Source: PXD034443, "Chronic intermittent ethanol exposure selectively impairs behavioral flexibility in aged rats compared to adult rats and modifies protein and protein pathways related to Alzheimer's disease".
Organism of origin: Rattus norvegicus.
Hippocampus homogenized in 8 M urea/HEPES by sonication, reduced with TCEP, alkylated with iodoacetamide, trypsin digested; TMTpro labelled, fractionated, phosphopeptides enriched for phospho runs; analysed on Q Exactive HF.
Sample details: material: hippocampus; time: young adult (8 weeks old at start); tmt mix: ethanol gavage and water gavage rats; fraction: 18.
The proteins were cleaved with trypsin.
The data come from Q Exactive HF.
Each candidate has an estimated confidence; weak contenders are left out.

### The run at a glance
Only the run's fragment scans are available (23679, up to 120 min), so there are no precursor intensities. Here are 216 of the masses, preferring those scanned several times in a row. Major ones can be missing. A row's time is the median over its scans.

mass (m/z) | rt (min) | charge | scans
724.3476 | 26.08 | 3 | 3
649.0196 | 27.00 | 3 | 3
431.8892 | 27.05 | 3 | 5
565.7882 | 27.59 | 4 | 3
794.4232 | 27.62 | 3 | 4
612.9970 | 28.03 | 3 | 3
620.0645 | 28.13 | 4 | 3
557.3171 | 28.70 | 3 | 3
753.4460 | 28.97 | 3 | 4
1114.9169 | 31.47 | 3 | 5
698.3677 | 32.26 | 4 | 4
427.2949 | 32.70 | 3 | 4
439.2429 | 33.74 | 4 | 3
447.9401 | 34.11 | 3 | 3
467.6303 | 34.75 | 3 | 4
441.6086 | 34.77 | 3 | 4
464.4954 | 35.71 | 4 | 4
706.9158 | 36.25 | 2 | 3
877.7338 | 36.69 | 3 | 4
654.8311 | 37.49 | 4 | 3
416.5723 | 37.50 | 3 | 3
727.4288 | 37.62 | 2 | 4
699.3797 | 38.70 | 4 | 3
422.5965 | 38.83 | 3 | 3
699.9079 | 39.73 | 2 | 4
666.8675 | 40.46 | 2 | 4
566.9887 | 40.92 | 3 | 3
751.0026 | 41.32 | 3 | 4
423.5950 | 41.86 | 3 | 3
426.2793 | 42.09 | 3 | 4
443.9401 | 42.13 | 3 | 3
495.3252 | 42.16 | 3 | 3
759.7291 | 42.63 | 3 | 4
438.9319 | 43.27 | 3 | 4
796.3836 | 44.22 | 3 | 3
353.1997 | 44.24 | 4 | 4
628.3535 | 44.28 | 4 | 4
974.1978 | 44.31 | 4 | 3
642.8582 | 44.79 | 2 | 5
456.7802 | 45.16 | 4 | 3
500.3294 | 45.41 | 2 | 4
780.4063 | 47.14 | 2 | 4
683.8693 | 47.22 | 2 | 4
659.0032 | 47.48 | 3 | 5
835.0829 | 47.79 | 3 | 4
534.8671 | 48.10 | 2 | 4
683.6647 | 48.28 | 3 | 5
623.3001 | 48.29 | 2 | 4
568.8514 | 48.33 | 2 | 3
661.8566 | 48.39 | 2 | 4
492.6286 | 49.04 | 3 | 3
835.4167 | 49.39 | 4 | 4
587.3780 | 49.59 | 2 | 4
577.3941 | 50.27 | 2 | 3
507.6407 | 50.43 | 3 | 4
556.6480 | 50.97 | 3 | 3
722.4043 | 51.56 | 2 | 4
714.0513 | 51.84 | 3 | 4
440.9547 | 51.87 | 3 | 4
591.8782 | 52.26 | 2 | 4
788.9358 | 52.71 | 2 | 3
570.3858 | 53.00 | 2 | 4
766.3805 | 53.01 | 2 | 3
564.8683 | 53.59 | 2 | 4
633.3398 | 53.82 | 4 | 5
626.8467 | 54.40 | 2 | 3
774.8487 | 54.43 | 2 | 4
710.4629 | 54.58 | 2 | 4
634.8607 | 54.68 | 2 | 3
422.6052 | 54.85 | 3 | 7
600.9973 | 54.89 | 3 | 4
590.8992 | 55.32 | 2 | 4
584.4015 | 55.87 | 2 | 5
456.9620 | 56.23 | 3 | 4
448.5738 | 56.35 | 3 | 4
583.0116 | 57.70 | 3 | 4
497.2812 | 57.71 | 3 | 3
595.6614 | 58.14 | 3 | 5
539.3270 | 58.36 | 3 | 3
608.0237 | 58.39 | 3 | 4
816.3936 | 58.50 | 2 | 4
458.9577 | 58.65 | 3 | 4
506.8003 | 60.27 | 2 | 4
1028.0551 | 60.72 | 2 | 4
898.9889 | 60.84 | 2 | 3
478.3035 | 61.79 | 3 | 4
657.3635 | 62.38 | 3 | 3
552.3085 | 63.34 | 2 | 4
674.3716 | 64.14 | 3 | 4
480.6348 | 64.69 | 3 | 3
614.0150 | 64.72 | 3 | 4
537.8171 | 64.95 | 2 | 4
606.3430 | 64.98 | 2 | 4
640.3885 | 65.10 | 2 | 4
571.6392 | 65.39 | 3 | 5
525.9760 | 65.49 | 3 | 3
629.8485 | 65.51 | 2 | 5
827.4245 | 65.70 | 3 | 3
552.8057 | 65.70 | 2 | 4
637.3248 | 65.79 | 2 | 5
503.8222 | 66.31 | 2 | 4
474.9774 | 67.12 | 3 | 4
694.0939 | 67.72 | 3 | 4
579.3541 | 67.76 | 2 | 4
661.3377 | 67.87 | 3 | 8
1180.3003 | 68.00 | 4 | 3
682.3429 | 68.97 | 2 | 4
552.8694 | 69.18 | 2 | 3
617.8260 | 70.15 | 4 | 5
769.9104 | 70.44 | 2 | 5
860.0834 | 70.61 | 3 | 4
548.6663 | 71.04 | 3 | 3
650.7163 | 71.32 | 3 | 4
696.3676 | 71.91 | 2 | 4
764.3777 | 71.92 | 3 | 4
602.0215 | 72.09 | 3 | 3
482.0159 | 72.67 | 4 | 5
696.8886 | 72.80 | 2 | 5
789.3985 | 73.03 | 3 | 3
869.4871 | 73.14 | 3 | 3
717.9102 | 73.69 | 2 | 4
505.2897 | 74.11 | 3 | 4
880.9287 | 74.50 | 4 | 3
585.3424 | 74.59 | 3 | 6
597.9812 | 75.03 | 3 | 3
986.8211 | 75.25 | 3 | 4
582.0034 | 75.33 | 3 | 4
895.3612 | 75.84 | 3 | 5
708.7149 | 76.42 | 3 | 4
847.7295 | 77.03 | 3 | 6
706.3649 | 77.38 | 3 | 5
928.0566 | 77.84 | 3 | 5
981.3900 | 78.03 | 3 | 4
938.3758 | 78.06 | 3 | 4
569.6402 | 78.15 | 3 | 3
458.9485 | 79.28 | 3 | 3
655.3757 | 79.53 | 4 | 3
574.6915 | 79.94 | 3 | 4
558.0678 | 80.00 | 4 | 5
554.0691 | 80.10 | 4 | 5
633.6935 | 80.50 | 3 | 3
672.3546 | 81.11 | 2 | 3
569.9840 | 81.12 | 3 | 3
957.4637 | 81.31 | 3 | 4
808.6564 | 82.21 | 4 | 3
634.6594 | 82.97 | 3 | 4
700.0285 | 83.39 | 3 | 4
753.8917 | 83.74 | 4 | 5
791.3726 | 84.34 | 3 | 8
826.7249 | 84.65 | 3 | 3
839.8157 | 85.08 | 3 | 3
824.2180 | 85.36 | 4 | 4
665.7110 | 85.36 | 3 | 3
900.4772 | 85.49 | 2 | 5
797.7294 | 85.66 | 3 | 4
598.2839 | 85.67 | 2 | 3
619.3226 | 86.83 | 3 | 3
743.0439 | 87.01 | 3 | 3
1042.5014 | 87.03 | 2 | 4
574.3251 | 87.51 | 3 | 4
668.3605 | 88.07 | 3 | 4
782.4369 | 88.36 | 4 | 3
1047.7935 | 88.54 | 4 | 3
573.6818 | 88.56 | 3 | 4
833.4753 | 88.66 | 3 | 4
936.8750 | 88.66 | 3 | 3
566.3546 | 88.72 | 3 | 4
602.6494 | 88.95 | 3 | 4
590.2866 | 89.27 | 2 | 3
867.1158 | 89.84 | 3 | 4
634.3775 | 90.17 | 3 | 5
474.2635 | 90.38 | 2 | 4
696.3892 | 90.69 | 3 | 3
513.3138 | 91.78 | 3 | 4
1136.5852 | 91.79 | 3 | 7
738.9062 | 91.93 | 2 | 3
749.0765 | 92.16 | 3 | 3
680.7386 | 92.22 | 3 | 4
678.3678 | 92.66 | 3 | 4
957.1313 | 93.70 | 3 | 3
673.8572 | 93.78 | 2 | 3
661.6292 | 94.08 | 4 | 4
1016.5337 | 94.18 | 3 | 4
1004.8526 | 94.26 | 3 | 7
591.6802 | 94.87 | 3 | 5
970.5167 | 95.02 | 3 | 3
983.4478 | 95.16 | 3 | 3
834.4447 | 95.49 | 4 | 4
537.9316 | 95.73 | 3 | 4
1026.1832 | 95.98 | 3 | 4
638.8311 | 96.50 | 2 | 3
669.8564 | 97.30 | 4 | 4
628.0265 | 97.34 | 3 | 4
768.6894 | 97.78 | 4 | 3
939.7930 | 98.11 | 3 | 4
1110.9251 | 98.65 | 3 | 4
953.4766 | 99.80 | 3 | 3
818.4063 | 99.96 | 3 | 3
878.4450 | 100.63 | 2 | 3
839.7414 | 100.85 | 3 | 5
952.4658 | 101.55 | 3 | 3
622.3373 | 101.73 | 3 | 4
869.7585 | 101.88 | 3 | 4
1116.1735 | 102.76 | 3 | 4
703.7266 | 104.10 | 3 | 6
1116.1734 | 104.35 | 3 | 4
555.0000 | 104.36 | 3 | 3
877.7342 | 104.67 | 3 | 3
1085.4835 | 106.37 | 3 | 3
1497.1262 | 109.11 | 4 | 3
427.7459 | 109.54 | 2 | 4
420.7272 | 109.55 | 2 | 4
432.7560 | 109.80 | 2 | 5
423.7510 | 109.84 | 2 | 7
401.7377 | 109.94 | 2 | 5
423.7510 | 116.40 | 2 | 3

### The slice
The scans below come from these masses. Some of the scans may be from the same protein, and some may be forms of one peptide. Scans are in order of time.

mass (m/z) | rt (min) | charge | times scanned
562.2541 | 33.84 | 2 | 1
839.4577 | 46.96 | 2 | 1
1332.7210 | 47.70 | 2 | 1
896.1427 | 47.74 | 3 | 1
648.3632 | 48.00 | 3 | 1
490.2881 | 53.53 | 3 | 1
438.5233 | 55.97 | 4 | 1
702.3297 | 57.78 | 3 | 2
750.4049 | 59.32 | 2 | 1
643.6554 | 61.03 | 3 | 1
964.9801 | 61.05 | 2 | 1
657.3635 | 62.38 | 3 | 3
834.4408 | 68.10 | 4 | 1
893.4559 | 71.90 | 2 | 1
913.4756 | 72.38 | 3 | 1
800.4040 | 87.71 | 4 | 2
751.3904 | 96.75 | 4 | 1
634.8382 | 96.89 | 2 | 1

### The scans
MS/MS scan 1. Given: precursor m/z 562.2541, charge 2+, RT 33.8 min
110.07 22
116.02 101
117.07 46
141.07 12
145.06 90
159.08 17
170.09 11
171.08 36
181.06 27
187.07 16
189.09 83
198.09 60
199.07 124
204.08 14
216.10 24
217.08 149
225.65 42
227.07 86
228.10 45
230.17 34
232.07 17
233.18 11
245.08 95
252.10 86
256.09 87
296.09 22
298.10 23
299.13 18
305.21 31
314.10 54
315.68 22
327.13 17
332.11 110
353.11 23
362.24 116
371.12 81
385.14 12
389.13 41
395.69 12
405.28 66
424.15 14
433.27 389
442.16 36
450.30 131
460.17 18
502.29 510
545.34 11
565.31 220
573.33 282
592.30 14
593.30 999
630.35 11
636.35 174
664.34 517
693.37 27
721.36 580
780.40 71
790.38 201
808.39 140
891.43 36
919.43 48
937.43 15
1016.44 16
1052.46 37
Peaks accounted for: no ion series assigned
Possible sequences: no peptide assigned

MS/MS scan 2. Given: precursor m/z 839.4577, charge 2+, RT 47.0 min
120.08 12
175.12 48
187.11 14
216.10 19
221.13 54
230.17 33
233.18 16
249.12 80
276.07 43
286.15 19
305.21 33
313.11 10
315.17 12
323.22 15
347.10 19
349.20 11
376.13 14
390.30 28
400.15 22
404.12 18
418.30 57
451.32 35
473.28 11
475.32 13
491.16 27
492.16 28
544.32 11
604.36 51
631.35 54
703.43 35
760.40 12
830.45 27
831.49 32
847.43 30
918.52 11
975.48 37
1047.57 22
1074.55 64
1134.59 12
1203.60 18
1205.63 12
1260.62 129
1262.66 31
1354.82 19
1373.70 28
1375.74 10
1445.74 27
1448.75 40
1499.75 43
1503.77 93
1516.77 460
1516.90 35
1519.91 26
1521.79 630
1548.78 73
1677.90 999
Peaks accounted for: y(1) +R 175.12; y(4) +GIQ 473.28; y(5) +A 544.32; y(6) +S 631.35; y(7) +E 760.40; y(8) +S 847.43; y(9) +Q 975.48; y(10) +V 1074.55; y(11) +E 1203.60; y(12) +G 1260.62; b(1) +[+304.2071]-L 418.30; b(2) +G 475.32; b(3) +E 604.36; b(4) +V 703.43; b(5) +Q 831.49; b(6) +S 918.52; b(7) +E 1047.57; b(8) +S 1134.59; b(9) +A 1205.63; b(10) +G 1262.66; b(11) +I 1375.74; y(2)-NH3 286.15; a(1) 390.30; p-H2O^2+ 830.45; p 1677.90; internal-SAG 216.10; internal-VQS 315.17; cleaved tag 305.21
Possible sequences:
1. [+304.2071]-LGEVQSESAGIQR	0.99

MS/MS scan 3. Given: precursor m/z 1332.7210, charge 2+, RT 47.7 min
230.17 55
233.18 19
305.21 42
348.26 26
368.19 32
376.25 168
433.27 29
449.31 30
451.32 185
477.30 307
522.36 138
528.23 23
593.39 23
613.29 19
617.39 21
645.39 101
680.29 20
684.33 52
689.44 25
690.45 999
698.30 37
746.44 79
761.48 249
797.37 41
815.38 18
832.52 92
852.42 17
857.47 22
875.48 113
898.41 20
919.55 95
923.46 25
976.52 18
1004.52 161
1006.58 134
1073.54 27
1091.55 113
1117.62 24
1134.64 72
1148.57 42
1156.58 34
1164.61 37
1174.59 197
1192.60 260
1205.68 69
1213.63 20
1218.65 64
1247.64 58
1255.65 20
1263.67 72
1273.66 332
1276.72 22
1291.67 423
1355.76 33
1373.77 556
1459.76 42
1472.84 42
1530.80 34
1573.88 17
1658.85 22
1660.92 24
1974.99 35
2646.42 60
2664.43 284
Peaks accounted for: y(1) +K[+304.2071] 451.32; y(2) +A 522.36; y(3) +A 593.39; y(4) +P 690.45; y(5) +A 761.48; y(6) +A 832.52; y(7) +S 919.55; y(8) +S 1006.58; y(9) +Q 1134.64; y(10) +A 1205.68; y(11) +A 1276.72; y(12) +P 1373.77; y(13) +V 1472.84; y(14) +T 1573.88; y(15) +S 1660.92; b(1) +[+304.2071]-A 376.25; b(2) +T 477.30; b(4) +PA 645.39; b(5) +T 746.44; b(6) +E 875.48; b(7) +E 1004.52; b(8) +S 1091.55; b(9) +T 1192.60; b(10) +V 1291.67; b(12) +PA 1459.76; b(13) +A 1530.80; b(14) +Q 1658.85; b(18) 1974.99; y(9)-NH3 1117.62; y(12)-H2O 1355.76; b(6)-H2O 857.47; b(8)-H2O 1073.54; b(9)-H2O 1174.59; b(10)-H2O 1273.66; a(1) 348.26; a(2) 449.31; a(4) 617.39; a(7) 976.52; a(9) 1164.61; a(10) 1263.67; p 2664.43; internal-PAAQ 368.19; internal-PATEE 528.23; cleaved tag 305.21
Possible sequences:
1. [+304.2071]-ATPATEESTVPAAQSSAAPAAK[+304.2071]	0.99

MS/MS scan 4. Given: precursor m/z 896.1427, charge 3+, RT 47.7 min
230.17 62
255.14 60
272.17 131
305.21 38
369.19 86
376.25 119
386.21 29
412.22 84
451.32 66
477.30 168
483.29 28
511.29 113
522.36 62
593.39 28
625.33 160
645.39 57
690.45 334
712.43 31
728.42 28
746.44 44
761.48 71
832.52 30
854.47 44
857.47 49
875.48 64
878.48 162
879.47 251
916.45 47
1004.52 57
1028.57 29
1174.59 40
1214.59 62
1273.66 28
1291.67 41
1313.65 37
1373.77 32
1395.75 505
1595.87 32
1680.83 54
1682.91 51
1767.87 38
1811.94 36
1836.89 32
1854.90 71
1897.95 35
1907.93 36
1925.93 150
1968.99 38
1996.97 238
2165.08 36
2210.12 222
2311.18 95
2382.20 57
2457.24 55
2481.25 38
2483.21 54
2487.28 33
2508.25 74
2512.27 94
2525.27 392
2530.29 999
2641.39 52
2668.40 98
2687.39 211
Peaks accounted for: no ion series assigned
Possible sequences: not identified

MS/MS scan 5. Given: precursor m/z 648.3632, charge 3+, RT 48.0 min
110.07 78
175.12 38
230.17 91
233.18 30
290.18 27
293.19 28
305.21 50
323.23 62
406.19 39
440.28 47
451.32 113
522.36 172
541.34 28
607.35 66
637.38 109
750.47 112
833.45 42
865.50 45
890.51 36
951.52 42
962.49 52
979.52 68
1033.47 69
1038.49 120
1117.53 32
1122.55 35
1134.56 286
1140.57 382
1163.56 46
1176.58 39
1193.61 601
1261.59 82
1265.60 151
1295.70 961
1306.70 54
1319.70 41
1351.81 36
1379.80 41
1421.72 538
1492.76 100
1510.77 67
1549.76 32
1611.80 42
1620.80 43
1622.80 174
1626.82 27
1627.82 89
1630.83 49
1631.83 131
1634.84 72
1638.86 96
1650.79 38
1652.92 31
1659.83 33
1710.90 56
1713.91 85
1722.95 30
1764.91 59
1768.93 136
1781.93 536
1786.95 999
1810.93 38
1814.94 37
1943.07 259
Peaks accounted for: y(1) +K[+304.2071] 451.32; y(2) +A 522.36; y(3) +D 637.38; y(4) +I 750.47; y(5) +D 865.50; y(9) 1319.70; b(5) 979.52; b(7) +VD 1193.61; b(8) +I 1306.70; b(9) +D 1421.72; b(10) +A 1492.76; b(2)-NH3 607.35; b(4)-NH3 833.45; b(5)-NH3 962.49; b(7)-NH3 1176.58; a(1) 440.28; a(5) 951.52; p 1943.07; cleaved tag 305.21
Possible sequences:
1. [+304.2071]-YRPEEVDIDAK[+304.2071]	0.99

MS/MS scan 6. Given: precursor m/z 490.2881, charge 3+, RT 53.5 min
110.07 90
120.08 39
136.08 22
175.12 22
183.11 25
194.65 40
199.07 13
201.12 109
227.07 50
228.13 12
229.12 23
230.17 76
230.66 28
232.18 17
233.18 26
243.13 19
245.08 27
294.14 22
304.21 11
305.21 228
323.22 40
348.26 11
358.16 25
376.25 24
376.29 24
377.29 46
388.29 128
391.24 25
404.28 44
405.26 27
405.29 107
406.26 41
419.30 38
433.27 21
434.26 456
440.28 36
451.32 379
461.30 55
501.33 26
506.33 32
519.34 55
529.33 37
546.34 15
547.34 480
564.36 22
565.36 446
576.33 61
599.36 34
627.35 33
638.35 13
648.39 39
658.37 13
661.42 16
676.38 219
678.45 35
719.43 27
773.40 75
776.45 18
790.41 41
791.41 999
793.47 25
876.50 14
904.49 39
Peaks accounted for: y(1) +K[+304.2071] 451.32; y(2) +N 565.36; y(3) +L 678.45; y(4) +D 793.47; b(1) +[+304.2071]-E 434.26; b(2) +L 547.34; b(3) +E 676.38; b(4) +D 791.41; b(5) +L 904.49; y(3)-NH3 661.42; y(4)-NH3 776.45; b(2)-H2O 529.33; b(3)-H2O 658.37; b(4)-H2O 773.40; a(1) 406.26; a(2) 519.34; a(3) 648.39; a(5) 876.50; internal-DL-CO 201.12; internal-ED-H2O 227.07; internal-LN 228.13; internal-DL 229.12; internal-LE 243.13; internal-ED 245.08; internal-LED 358.16; cleaved tag 305.21
Possible sequences:
1. [+304.2071]-ELEDLNK[+304.2071]	0.99

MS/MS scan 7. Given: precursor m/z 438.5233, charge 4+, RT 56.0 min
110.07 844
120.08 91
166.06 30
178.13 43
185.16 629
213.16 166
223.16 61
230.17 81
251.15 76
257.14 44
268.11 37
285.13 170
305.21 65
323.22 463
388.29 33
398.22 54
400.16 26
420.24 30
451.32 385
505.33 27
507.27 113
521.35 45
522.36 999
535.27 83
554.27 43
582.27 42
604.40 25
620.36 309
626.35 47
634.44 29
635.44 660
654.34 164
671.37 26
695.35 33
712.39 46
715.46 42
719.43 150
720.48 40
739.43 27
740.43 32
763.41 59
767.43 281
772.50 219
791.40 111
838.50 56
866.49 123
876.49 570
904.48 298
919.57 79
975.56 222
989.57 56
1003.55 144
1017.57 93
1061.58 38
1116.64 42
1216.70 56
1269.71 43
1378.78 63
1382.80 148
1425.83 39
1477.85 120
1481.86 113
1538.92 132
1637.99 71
Peaks accounted for: y(1) +K[+304.2071] 451.32; y(2) +A 522.36; y(3) +L 635.44; y(4) +H 772.50; y(5) +F 919.57; b(7) 1116.64; y(2)-NH3 505.33; y(6)-NH3 1017.57; y(8)-H2O 1216.70; internal-FHL 398.22; internal-DFH 400.16; imm H 110.07; imm F 120.08; cleaved tag 305.21
Possible sequences:
1. [+304.2071]-IVISDFHLAK[+304.2071]	0.98

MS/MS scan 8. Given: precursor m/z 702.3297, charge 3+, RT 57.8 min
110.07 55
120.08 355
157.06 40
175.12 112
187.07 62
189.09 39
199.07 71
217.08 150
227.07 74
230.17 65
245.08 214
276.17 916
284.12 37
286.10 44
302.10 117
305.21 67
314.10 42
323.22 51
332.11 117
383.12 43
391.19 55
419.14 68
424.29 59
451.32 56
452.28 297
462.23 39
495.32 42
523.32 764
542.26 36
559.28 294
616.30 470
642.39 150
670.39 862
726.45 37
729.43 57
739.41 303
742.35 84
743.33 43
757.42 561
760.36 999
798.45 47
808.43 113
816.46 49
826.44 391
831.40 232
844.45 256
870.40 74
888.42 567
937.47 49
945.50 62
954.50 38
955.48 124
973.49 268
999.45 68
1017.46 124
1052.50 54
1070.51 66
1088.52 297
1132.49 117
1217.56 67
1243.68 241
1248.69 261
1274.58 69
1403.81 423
Peaks accounted for: y(1) +R 175.12; y(2) +T 276.17; y(3) +D 391.19; y(4) +A 462.23; y(5) +P 559.28; y(6) +G 616.30; y(8) +GS 760.36; y(9) +A 831.40; y(10) +G 888.42; y(11) +E 1017.46; y(12) +D 1132.49; b(1) +[+304.2071]-F 452.28; b(2) +A 523.32; b(3) +F 670.39; b(4) +S 757.42; b(5) +S 844.45; b(6) +E 973.49; b(7) +D 1088.52; b(8) +E 1217.56; b(9) +G 1274.58; y(5)-NH3 542.26; y(8)-H2O 742.35; y(8)-NH3 743.33; y(10)-H2O 870.40; y(11)-H2O 999.45; b(4)-H2O 739.41; b(5)-H2O 826.44; b(6)-H2O 955.48; b(7)-H2O 1070.51; a(1) 424.29; a(2) 495.32; a(3) 642.39; a(4) 729.43; a(5) 816.46; a(6) 945.50; internal-EG 187.07; internal-SE-CO 189.09; internal-SE-H2O 199.07; internal-SE 217.08; internal-ED-H2O 227.07; internal-ED 245.08; internal-PAD 284.12; internal-DEG 302.10; internal-SED-H2O 314.10; internal-SED 332.11; internal-SSED 419.14; imm F 120.08; cleaved tag 305.21
Possible sequences:
1. [+304.2071]-FAFSSEDEGAGSGPADTR	0.99

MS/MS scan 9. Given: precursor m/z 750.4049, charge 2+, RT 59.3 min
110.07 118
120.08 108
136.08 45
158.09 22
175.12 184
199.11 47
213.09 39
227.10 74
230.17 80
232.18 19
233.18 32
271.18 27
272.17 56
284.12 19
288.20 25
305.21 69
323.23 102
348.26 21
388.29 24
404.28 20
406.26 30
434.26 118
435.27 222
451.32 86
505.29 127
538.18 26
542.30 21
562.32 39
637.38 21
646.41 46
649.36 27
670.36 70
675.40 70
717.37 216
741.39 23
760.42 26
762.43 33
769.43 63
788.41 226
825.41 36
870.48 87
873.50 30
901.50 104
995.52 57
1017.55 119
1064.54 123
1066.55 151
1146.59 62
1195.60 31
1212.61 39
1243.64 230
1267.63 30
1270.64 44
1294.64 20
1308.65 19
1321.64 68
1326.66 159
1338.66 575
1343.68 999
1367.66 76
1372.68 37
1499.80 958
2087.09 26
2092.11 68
Peaks accounted for: y(1) +R 175.12; y(2) +I 288.20; y(3) +F 435.27; y(7) 825.41; y(9) +GI 995.52; y(10) +A 1066.55; b(1) +[+304.2071]-E 434.26; b(2) +A 505.29; b(3) +G 562.32; b(4) +I 675.40; b(5) +S 762.43; b(9) 1212.61; y(1)-NH3 158.09; y(2)-NH3 271.18; a(1) 406.26; p 1499.80; imm F 120.08; cleaved tag 305.21
Possible sequences:
1. [+304.2071]-EAGISSTDFIR	0.99

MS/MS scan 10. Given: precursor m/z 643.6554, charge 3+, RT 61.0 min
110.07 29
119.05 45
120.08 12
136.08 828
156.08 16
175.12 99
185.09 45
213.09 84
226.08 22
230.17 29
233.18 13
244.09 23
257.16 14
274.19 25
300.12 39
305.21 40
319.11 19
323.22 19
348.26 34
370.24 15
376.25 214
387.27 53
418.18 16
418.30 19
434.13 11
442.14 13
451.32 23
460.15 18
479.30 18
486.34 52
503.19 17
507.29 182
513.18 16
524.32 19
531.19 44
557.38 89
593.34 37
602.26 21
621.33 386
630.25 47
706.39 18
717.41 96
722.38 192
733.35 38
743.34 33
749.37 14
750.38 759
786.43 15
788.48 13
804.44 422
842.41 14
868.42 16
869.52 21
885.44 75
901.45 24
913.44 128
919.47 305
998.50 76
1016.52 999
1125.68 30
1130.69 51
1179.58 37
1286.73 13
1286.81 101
Peaks accounted for: y(1) +R 175.12; y(2) +V 274.19; y(3) +L 387.27; y(4) +V 486.34; y(5) +A 557.38; y(6) +C[+57.0215] 717.41; y(7) +S 804.44; y(8) +D 919.47; y(9) +P 1016.52; y(10) +Y 1179.58; b(1) +[+304.2071]-A 376.25; b(2) +M 507.29; b(3) +N 621.33; b(4) +E 750.38; b(5) +Y 913.44; y(2)-NH3 257.16; y(3)-NH3 370.24; y(7)-H2O 786.43; y(8)-H2O 901.45; y(9)-H2O 998.50; b(4)-NH3 733.35; a(1) 348.26; a(2) 479.30; a(3) 593.34; a(4) 722.38; a(5) 885.44; internal-PD-CO 185.09; internal-PD 213.09; internal-NE-H2O 226.08; internal-NE 244.09; internal-PDS 300.12; internal-SC[+57.0215]A 319.11; internal-SC[+57.0215]AV 418.18; internal-DSC[+57.0215]A 434.13; internal-PDSC[+57.0215] 460.15; internal-PDSC[+57.0215]A 531.19; internal-PDSC[+57.0215]AV 630.25; imm Y 136.08; cleaved tag 305.21
Possible sequences:
1. [+304.2071]-AMNEYPDSC[+57.0215]AVLVR	0.99

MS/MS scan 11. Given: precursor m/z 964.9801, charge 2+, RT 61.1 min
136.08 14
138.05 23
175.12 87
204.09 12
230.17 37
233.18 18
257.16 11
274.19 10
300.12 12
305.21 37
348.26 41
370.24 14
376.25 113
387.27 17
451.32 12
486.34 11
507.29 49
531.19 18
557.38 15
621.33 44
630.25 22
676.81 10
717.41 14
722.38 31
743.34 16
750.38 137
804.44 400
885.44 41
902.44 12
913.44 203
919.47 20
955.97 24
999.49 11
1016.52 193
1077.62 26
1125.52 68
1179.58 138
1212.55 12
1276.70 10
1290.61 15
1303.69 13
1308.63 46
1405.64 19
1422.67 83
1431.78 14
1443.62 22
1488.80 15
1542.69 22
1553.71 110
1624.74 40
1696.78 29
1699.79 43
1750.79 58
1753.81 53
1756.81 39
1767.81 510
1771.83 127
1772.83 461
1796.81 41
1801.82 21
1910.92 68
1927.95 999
Same neutral mass as scan 10, at another charge and at about the same time. Recurring here: that scan's y(3), y(4), y(5), y(6), y(7), y(8), y(9) and y(10).
Peaks accounted for: y(1) +R 175.12; y(2) +V 274.19; y(3) +L 387.27; y(4) +V 486.34; y(5) +A 557.38; y(6) +C[+57.0215] 717.41; y(7) +S 804.44; y(8) +D 919.47; y(9) +P 1016.52; y(10) +Y 1179.58; y(11) +E 1308.63; y(12) +N 1422.67; y(13) +M 1553.71; b(1) +[+304.2071]-A 376.25; b(2) +M 507.29; b(3) +N 621.33; b(4) +E 750.38; b(5) +Y 913.44; b(7) +PD 1125.52; b(8) +S 1212.55; b(10) +C[+57.0215]A 1443.62; b(11) +V 1542.69; y(2)-NH3 257.16; y(3)-NH3 370.24; y(8)-NH3 902.44; y(9)-NH3 999.49; y(11)-H2O 1290.61; y(12)-NH3 1405.64; a(1) 348.26; a(4) 722.38; a(5) 885.44; p-H2O^2+ 955.97; internal-PDS 300.12; internal-PDSC[+57.0215]A 531.19; internal-PDSC[+57.0215]AV 630.25; imm Y 136.08; cleaved tag 305.21
Possible sequences:
1. [+304.2071]-AMNEYPDSC[+57.0215]AVLVR	0.99

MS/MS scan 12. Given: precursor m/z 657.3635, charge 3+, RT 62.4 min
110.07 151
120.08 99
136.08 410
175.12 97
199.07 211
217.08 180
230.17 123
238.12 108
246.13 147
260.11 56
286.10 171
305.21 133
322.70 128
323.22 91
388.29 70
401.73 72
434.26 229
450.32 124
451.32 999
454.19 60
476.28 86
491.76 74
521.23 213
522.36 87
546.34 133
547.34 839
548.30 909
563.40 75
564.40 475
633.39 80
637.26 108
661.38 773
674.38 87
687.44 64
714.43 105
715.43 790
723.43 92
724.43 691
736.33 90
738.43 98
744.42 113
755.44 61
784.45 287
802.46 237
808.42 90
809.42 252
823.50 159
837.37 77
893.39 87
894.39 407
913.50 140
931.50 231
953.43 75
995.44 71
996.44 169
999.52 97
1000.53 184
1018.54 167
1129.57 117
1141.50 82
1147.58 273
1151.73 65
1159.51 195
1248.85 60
Peaks accounted for: y(1) +K[+304.2071] 451.32; y(2) +I 564.40; y(3) +C[+57.0215] 724.43; y(4) +V 823.50; b(1) +[+304.2071]-E 434.26; b(2) +L 547.34; b(4) +PA 715.43; b(5) +S 802.46; b(6) +E 931.50; b(7) +S 1018.54; b(8) +E 1147.58; b(5)-H2O 784.45; b(6)-H2O 913.50; b(7)-H2O 1000.53; b(8)-H2O 1129.57; a(4) 687.44; internal-SE-H2O 199.07; internal-SE 217.08; internal-VC[+57.0215] 260.11; cleaved tag 305.21
Possible sequences:
1. [+304.2071]-ELPASESEVC[+57.0215]IK[+304.2071]	0.99

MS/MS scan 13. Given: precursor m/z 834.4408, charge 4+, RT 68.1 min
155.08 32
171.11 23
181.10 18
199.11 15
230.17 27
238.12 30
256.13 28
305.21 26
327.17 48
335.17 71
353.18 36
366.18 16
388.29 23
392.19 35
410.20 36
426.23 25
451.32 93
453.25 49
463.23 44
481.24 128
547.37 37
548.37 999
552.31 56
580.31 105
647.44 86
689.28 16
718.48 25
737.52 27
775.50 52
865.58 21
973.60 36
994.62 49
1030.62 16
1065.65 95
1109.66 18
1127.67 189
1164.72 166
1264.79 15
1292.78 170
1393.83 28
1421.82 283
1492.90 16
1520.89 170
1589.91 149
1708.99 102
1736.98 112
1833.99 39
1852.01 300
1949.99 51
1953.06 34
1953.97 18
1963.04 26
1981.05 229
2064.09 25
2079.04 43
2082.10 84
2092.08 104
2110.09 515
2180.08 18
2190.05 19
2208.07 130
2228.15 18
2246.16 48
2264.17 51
Peaks accounted for: y(1) +K[+304.2071] 451.32; y(2) +P 548.37; y(3) +V 647.44; y(4) +A 718.48; y(5) +G 775.50; y(7) +PT 973.60; y(8) +G 1030.62; y(9) +P 1127.67; b(1) +[+304.2071]-K[+304.2071] 737.52; b(2) +Q 865.58; b(3) +E 994.62; b(4) +A 1065.65; b(5) +V 1164.72; b(6) +Q 1292.78; b(7) +E 1421.82; b(8) +V 1520.89; b(11) +S[+79.9663]FD 1949.99; b(12) +E 2079.04; b(13) +E 2208.07; y(9)-H2O 1109.66; b(9)-H3PO4 1589.91; b(10)-H3PO4 1736.98; b(11)-H3PO4 1852.01; b(12)-H3PO4 1981.05; b(13)-H3PO4 2110.09; b(13)-H2O 2190.05; b(15)-H3PO4 2264.17; a(6) 1264.79; a(7) 1393.83; a(8) 1492.90; a(13) 2180.08; internal-PG 155.08; internal-AV 171.11; internal-PT-H2O 181.10; internal-PT 199.11; internal-GPT-H2O 238.12; internal-GPT 256.13; internal-PTGA 327.17; internal-PGPT 353.18; internal-PGPTG 410.20; internal-PTGAV 426.23; internal-PGPTGA 481.24; cleaved tag 305.21
Possible sequences:
1. [+304.2071]-K[+304.2071]QEAVQEVS[+79.9663]FDEEPGPTGAVPK[+304.2071]	0.98

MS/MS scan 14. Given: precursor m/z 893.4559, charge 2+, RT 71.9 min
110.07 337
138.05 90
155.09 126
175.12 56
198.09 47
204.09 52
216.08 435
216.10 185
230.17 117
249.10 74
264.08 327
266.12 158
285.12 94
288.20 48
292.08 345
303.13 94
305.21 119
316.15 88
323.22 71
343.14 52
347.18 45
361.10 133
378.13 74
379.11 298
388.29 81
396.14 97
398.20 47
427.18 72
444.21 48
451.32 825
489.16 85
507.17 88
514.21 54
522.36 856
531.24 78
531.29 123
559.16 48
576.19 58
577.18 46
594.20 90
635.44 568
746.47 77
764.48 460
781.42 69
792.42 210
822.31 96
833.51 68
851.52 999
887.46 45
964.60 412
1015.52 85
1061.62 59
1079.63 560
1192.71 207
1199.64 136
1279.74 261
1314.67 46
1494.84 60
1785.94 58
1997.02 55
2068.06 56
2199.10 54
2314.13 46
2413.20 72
Peaks accounted for: y(1) +K[+304.2071] 451.32; y(2) +A 522.36; y(3) +L 635.44; y(4) +E 764.48; y(5) +S 851.52; y(6) +L 964.60; y(7) +D 1079.63; y(8) +L 1192.71; y(9) +S 1279.74; y(11) +SQ 1494.84; b(2) +C[+57.0215]M 292.08; b(3) +S 379.11; b(4) +Q 507.17; b(5) +S 594.20; b(7) +LD 822.31; y(4)-H2O 746.47; y(5)-H2O 833.51; y(7)-H2O 1061.62; b(3)-H2O 361.10; b(4)-H2O 489.16; b(5)-H2O 576.19; b(5)-NH3 577.18; a(2) 264.08; internal-SQ-H2O 198.09; internal-SQ 216.10; internal-SQS-H2O 285.12; internal-SQS 303.13; internal-SLD 316.15; internal-QSLD 444.21; cleaved tag 305.21
Possible sequences:
1. C[+57.0215]MSQSLDLSELAK[+304.2071]	0.99

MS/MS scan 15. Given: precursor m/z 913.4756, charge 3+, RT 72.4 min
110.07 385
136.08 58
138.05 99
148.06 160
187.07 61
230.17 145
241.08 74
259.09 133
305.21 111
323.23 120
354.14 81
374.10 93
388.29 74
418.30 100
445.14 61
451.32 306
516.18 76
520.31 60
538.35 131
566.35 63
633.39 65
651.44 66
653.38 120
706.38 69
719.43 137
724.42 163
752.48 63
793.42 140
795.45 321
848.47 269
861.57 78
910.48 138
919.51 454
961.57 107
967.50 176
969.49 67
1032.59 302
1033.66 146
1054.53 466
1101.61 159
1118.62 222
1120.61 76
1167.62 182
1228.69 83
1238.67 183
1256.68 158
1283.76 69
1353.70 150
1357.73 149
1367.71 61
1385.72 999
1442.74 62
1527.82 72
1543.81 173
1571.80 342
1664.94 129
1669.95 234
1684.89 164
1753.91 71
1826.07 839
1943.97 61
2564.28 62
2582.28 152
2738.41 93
Peaks accounted for: y(1) +K[+304.2071] 451.32; y(2) +D 566.35; y(3) +S 653.38; y(4) +A 724.42; y(5) +A 795.45; y(6) +N[+0.9840] 910.48; y(7) +G 967.50; y(8) +S 1054.53; y(9) +I 1167.62; y(10) +W 1353.70; b(1) +[+304.2071]-I 418.30; b(4) +TAE 719.43; b(5) +E 848.47; b(6) +A 919.51; b(7) +I 1032.59; b(9) +SH 1256.68; b(10) +E 1385.72; b(11) +W 1571.80; b(12) +I 1684.89; b(15) +SGN[+0.9840] 1943.97; b(8)-H2O 1101.61; b(9)-H2O 1238.67; b(10)-H2O 1367.71; b(13)-H2O 1753.91; a(9) 1228.69; a(10) 1357.73; a(11) 1543.81; p 2738.41; internal-N[+0.9840]A 187.07; internal-EE-H2O 241.08; internal-EE 259.09; internal-SHE 354.14; imm H 110.07; cleaved tag 305.21
Possible sequences:
1. [+304.2071]-ITAEEAISHEWISGN[+0.9840]AASDK[+304.2071]	0.99

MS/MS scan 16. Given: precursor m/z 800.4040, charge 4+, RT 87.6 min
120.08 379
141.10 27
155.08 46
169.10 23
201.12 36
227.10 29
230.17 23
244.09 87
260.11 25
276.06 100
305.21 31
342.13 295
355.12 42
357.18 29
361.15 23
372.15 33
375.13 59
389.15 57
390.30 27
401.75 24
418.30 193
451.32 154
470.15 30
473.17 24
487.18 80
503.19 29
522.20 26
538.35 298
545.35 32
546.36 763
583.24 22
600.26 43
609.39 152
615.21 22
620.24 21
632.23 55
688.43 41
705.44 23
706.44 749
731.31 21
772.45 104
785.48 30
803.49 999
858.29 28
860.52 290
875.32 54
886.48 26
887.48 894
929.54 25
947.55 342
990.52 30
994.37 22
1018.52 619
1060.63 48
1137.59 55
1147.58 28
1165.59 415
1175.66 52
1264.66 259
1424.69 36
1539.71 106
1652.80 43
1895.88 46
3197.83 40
Peaks accounted for: y(1) +K[+304.2071] 451.32; y(2) +S 538.35; y(3) +A 609.39; y(4) +P 706.44; y(5) +P 803.49; y(6) +G 860.52; y(7) +S 947.55; y(8) +I 1060.63; y(9) +D 1175.66; b(1) +[+304.2071]-I 418.30; b(2) +Q 546.36; b(4) +PE 772.45; b(5) +D 887.48; b(6) +M 1018.52; b(7) +F 1165.59; b(8) +V 1264.66; b(9) +C[+57.0215] 1424.69; b(10) +D 1539.71; b(11) +I 1652.80; b(13) +NE 1895.88; y(4)-H2O 688.43; y(5)-H2O 785.48; y(7)-H2O 929.54; b(7)-H2O 1147.58; a(1) 390.30; a(6) 990.52; a(7) 1137.59; internal-PA-CO 141.10; internal-GP 155.08; internal-PA 169.10; internal-IS 201.12; internal-PE 227.10; internal-NE 244.09; internal-VC[+57.0215] 260.11; internal-C[+57.0215]D 276.06; internal-PED 342.13; internal-INE 357.18; internal-NEQ 372.15; internal-VC[+57.0215]D 375.13; internal-C[+57.0215]DI 389.15; internal-PEDM 473.17; internal-NEQD 487.18; internal-C[+57.0215]DIN 503.19; internal-FVC[+57.0215]D 522.20; internal-PEDMF 620.24; imm F 120.08; cleaved tag 305.21
Possible sequences:
1. [+304.2071]-IQPEDMFVC[+57.0215]DINEQDISGPPASK[+304.2071]	0.99

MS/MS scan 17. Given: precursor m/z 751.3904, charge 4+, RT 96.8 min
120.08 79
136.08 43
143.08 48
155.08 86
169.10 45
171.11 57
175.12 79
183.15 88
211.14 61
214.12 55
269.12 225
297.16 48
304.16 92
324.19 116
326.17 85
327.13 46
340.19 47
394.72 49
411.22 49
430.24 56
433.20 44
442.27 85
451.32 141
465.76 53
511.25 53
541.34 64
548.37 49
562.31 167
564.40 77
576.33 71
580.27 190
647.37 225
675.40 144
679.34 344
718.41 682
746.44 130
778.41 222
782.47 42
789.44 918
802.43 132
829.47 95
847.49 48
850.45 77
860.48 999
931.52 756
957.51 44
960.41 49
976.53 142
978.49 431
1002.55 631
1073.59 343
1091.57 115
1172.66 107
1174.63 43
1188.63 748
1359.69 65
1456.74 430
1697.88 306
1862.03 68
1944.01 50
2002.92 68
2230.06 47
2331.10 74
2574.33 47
Peaks accounted for: y(1) +R 175.12; y(2) +E 304.16; y(3) +E 433.20; y(4) +F 580.27; y(5) +V 679.34; y(6) +V 778.41; y(8) +EA 978.49; y(9) +L 1091.57; y(10) +P 1188.63; y(12) +GN 1359.69; y(13) +P 1456.74; b(3) +[+304.2071]-EAA 576.33; b(4) +A 647.37; b(5) +A 718.41; b(6) +A 789.44; b(7) +A 860.48; b(8) +A 931.52; b(9) +A 1002.55; b(10) +A 1073.59; b(11) +V 1172.66; internal-AA 143.08; internal-PG 155.08; internal-AV 171.11; internal-PL-CO 183.15; internal-PL 211.14; internal-AAA 214.12; internal-PGN 269.12; internal-PLE 340.19; internal-PLEA 411.22; imm F 120.08
Possible sequences:
1. [+304.2071]-EAAAAAAAAAVASSEPGNPLEAVVFEER	0.99

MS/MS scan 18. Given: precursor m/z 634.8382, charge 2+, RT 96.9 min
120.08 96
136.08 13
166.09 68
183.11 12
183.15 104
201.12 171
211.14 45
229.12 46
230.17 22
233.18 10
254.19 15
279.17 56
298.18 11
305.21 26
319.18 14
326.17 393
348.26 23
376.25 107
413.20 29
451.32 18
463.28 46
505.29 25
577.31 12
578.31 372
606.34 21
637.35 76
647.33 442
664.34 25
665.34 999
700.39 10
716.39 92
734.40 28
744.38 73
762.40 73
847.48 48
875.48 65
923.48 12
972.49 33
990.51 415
Peaks accounted for: no ion series assigned
Possible sequences: none found

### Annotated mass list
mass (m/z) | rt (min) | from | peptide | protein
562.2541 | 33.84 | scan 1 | unlabelled | -
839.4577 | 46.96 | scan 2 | [+304.2071]-LGEVQSESAGIQR | Plekha5
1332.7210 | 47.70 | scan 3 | [+304.2071]-ATPATEESTVPAAQSSAAPAAK[+304.2071] | Camkv
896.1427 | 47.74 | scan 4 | unlabelled | -
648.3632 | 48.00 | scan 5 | [+304.2071]-YRPEEVDIDAK[+304.2071] | Plekha5
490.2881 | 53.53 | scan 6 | [+304.2071]-ELEDLNK[+304.2071] | Pde4b (or a close relative)
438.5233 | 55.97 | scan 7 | [+304.2071]-IVISDFHLAK[+304.2071] | Camkv
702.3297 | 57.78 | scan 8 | [+304.2071]-FAFSSEDEGAGSGPADTR | Mast3
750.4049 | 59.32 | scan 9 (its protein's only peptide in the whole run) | [+304.2071]-EAGISSTDFIR | Mars2 (rests on one peptide)
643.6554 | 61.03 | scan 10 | [+304.2071]-AMNEYPDSC[+57.0215]AVLVR | Apip
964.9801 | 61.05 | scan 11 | [+304.2071]-AMNEYPDSC[+57.0215]AVLVR | Apip
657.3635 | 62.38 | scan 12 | [+304.2071]-ELPASESEVC[+57.0215]IK[+304.2071] | Pde4b (or a close relative)
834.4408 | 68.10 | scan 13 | [+304.2071]-K[+304.2071]QEAVQEVS[+79.9663]FDEEPGPTGAVPK[+304.2071] | Mast3
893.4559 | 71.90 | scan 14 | C[+57.0215]MSQSLDLSELAK[+304.2071] | Git1
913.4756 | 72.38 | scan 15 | [+304.2071]-ITAEEAISHEWISGN[+0.9840]AASDK[+304.2071] | Camkv
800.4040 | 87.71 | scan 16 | [+304.2071]-IQPEDMFVC[+57.0215]DINEQDISGPPASK[+304.2071] | Apip
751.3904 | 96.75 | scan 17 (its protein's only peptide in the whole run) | [+304.2071]-EAAAAAAAAAVASSEPGNPLEAVVFEER | Th (rests on one peptide)
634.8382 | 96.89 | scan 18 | unlabelled | -

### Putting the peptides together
- Scans 2 and 5: 2 peptides of Pleckstrin homology domain containing A5 (Plekha5, E9PTG5). These scans cover residues 731-741 and 846-858 of its 1281 residues.
- Scans 3, 7 and 15: 3 peptides of CaM kinase-like vesicle-associated protein (Camkv, Q63092). These scans cover residues 162-171, 275-294 and 437-458 of its 504 residues.
- Scans 6 and 12: 2 peptides of Isoform 3 of 3',5'-cyclic-AMP phosphodiesterase 4B (Pde4b, P14646-1). These scans cover residues 9-20 and 326-332 of its 721 residues. Each could also come from a close relative.
- Scans 8 and 13: 2 peptides of non-specific serine/threonine protein kinase (Mast3, A0A8I6A5R8). These scans cover residues 819-836 and 1290-1311 of its 1330 residues.
- Scans 10, 11 and 16: 2 peptides of Methylthioribulose-1-phosphate dehydratase (Apip, D3ZUI1). These scans cover residues 67-89 and 179-192 of its 241 residues.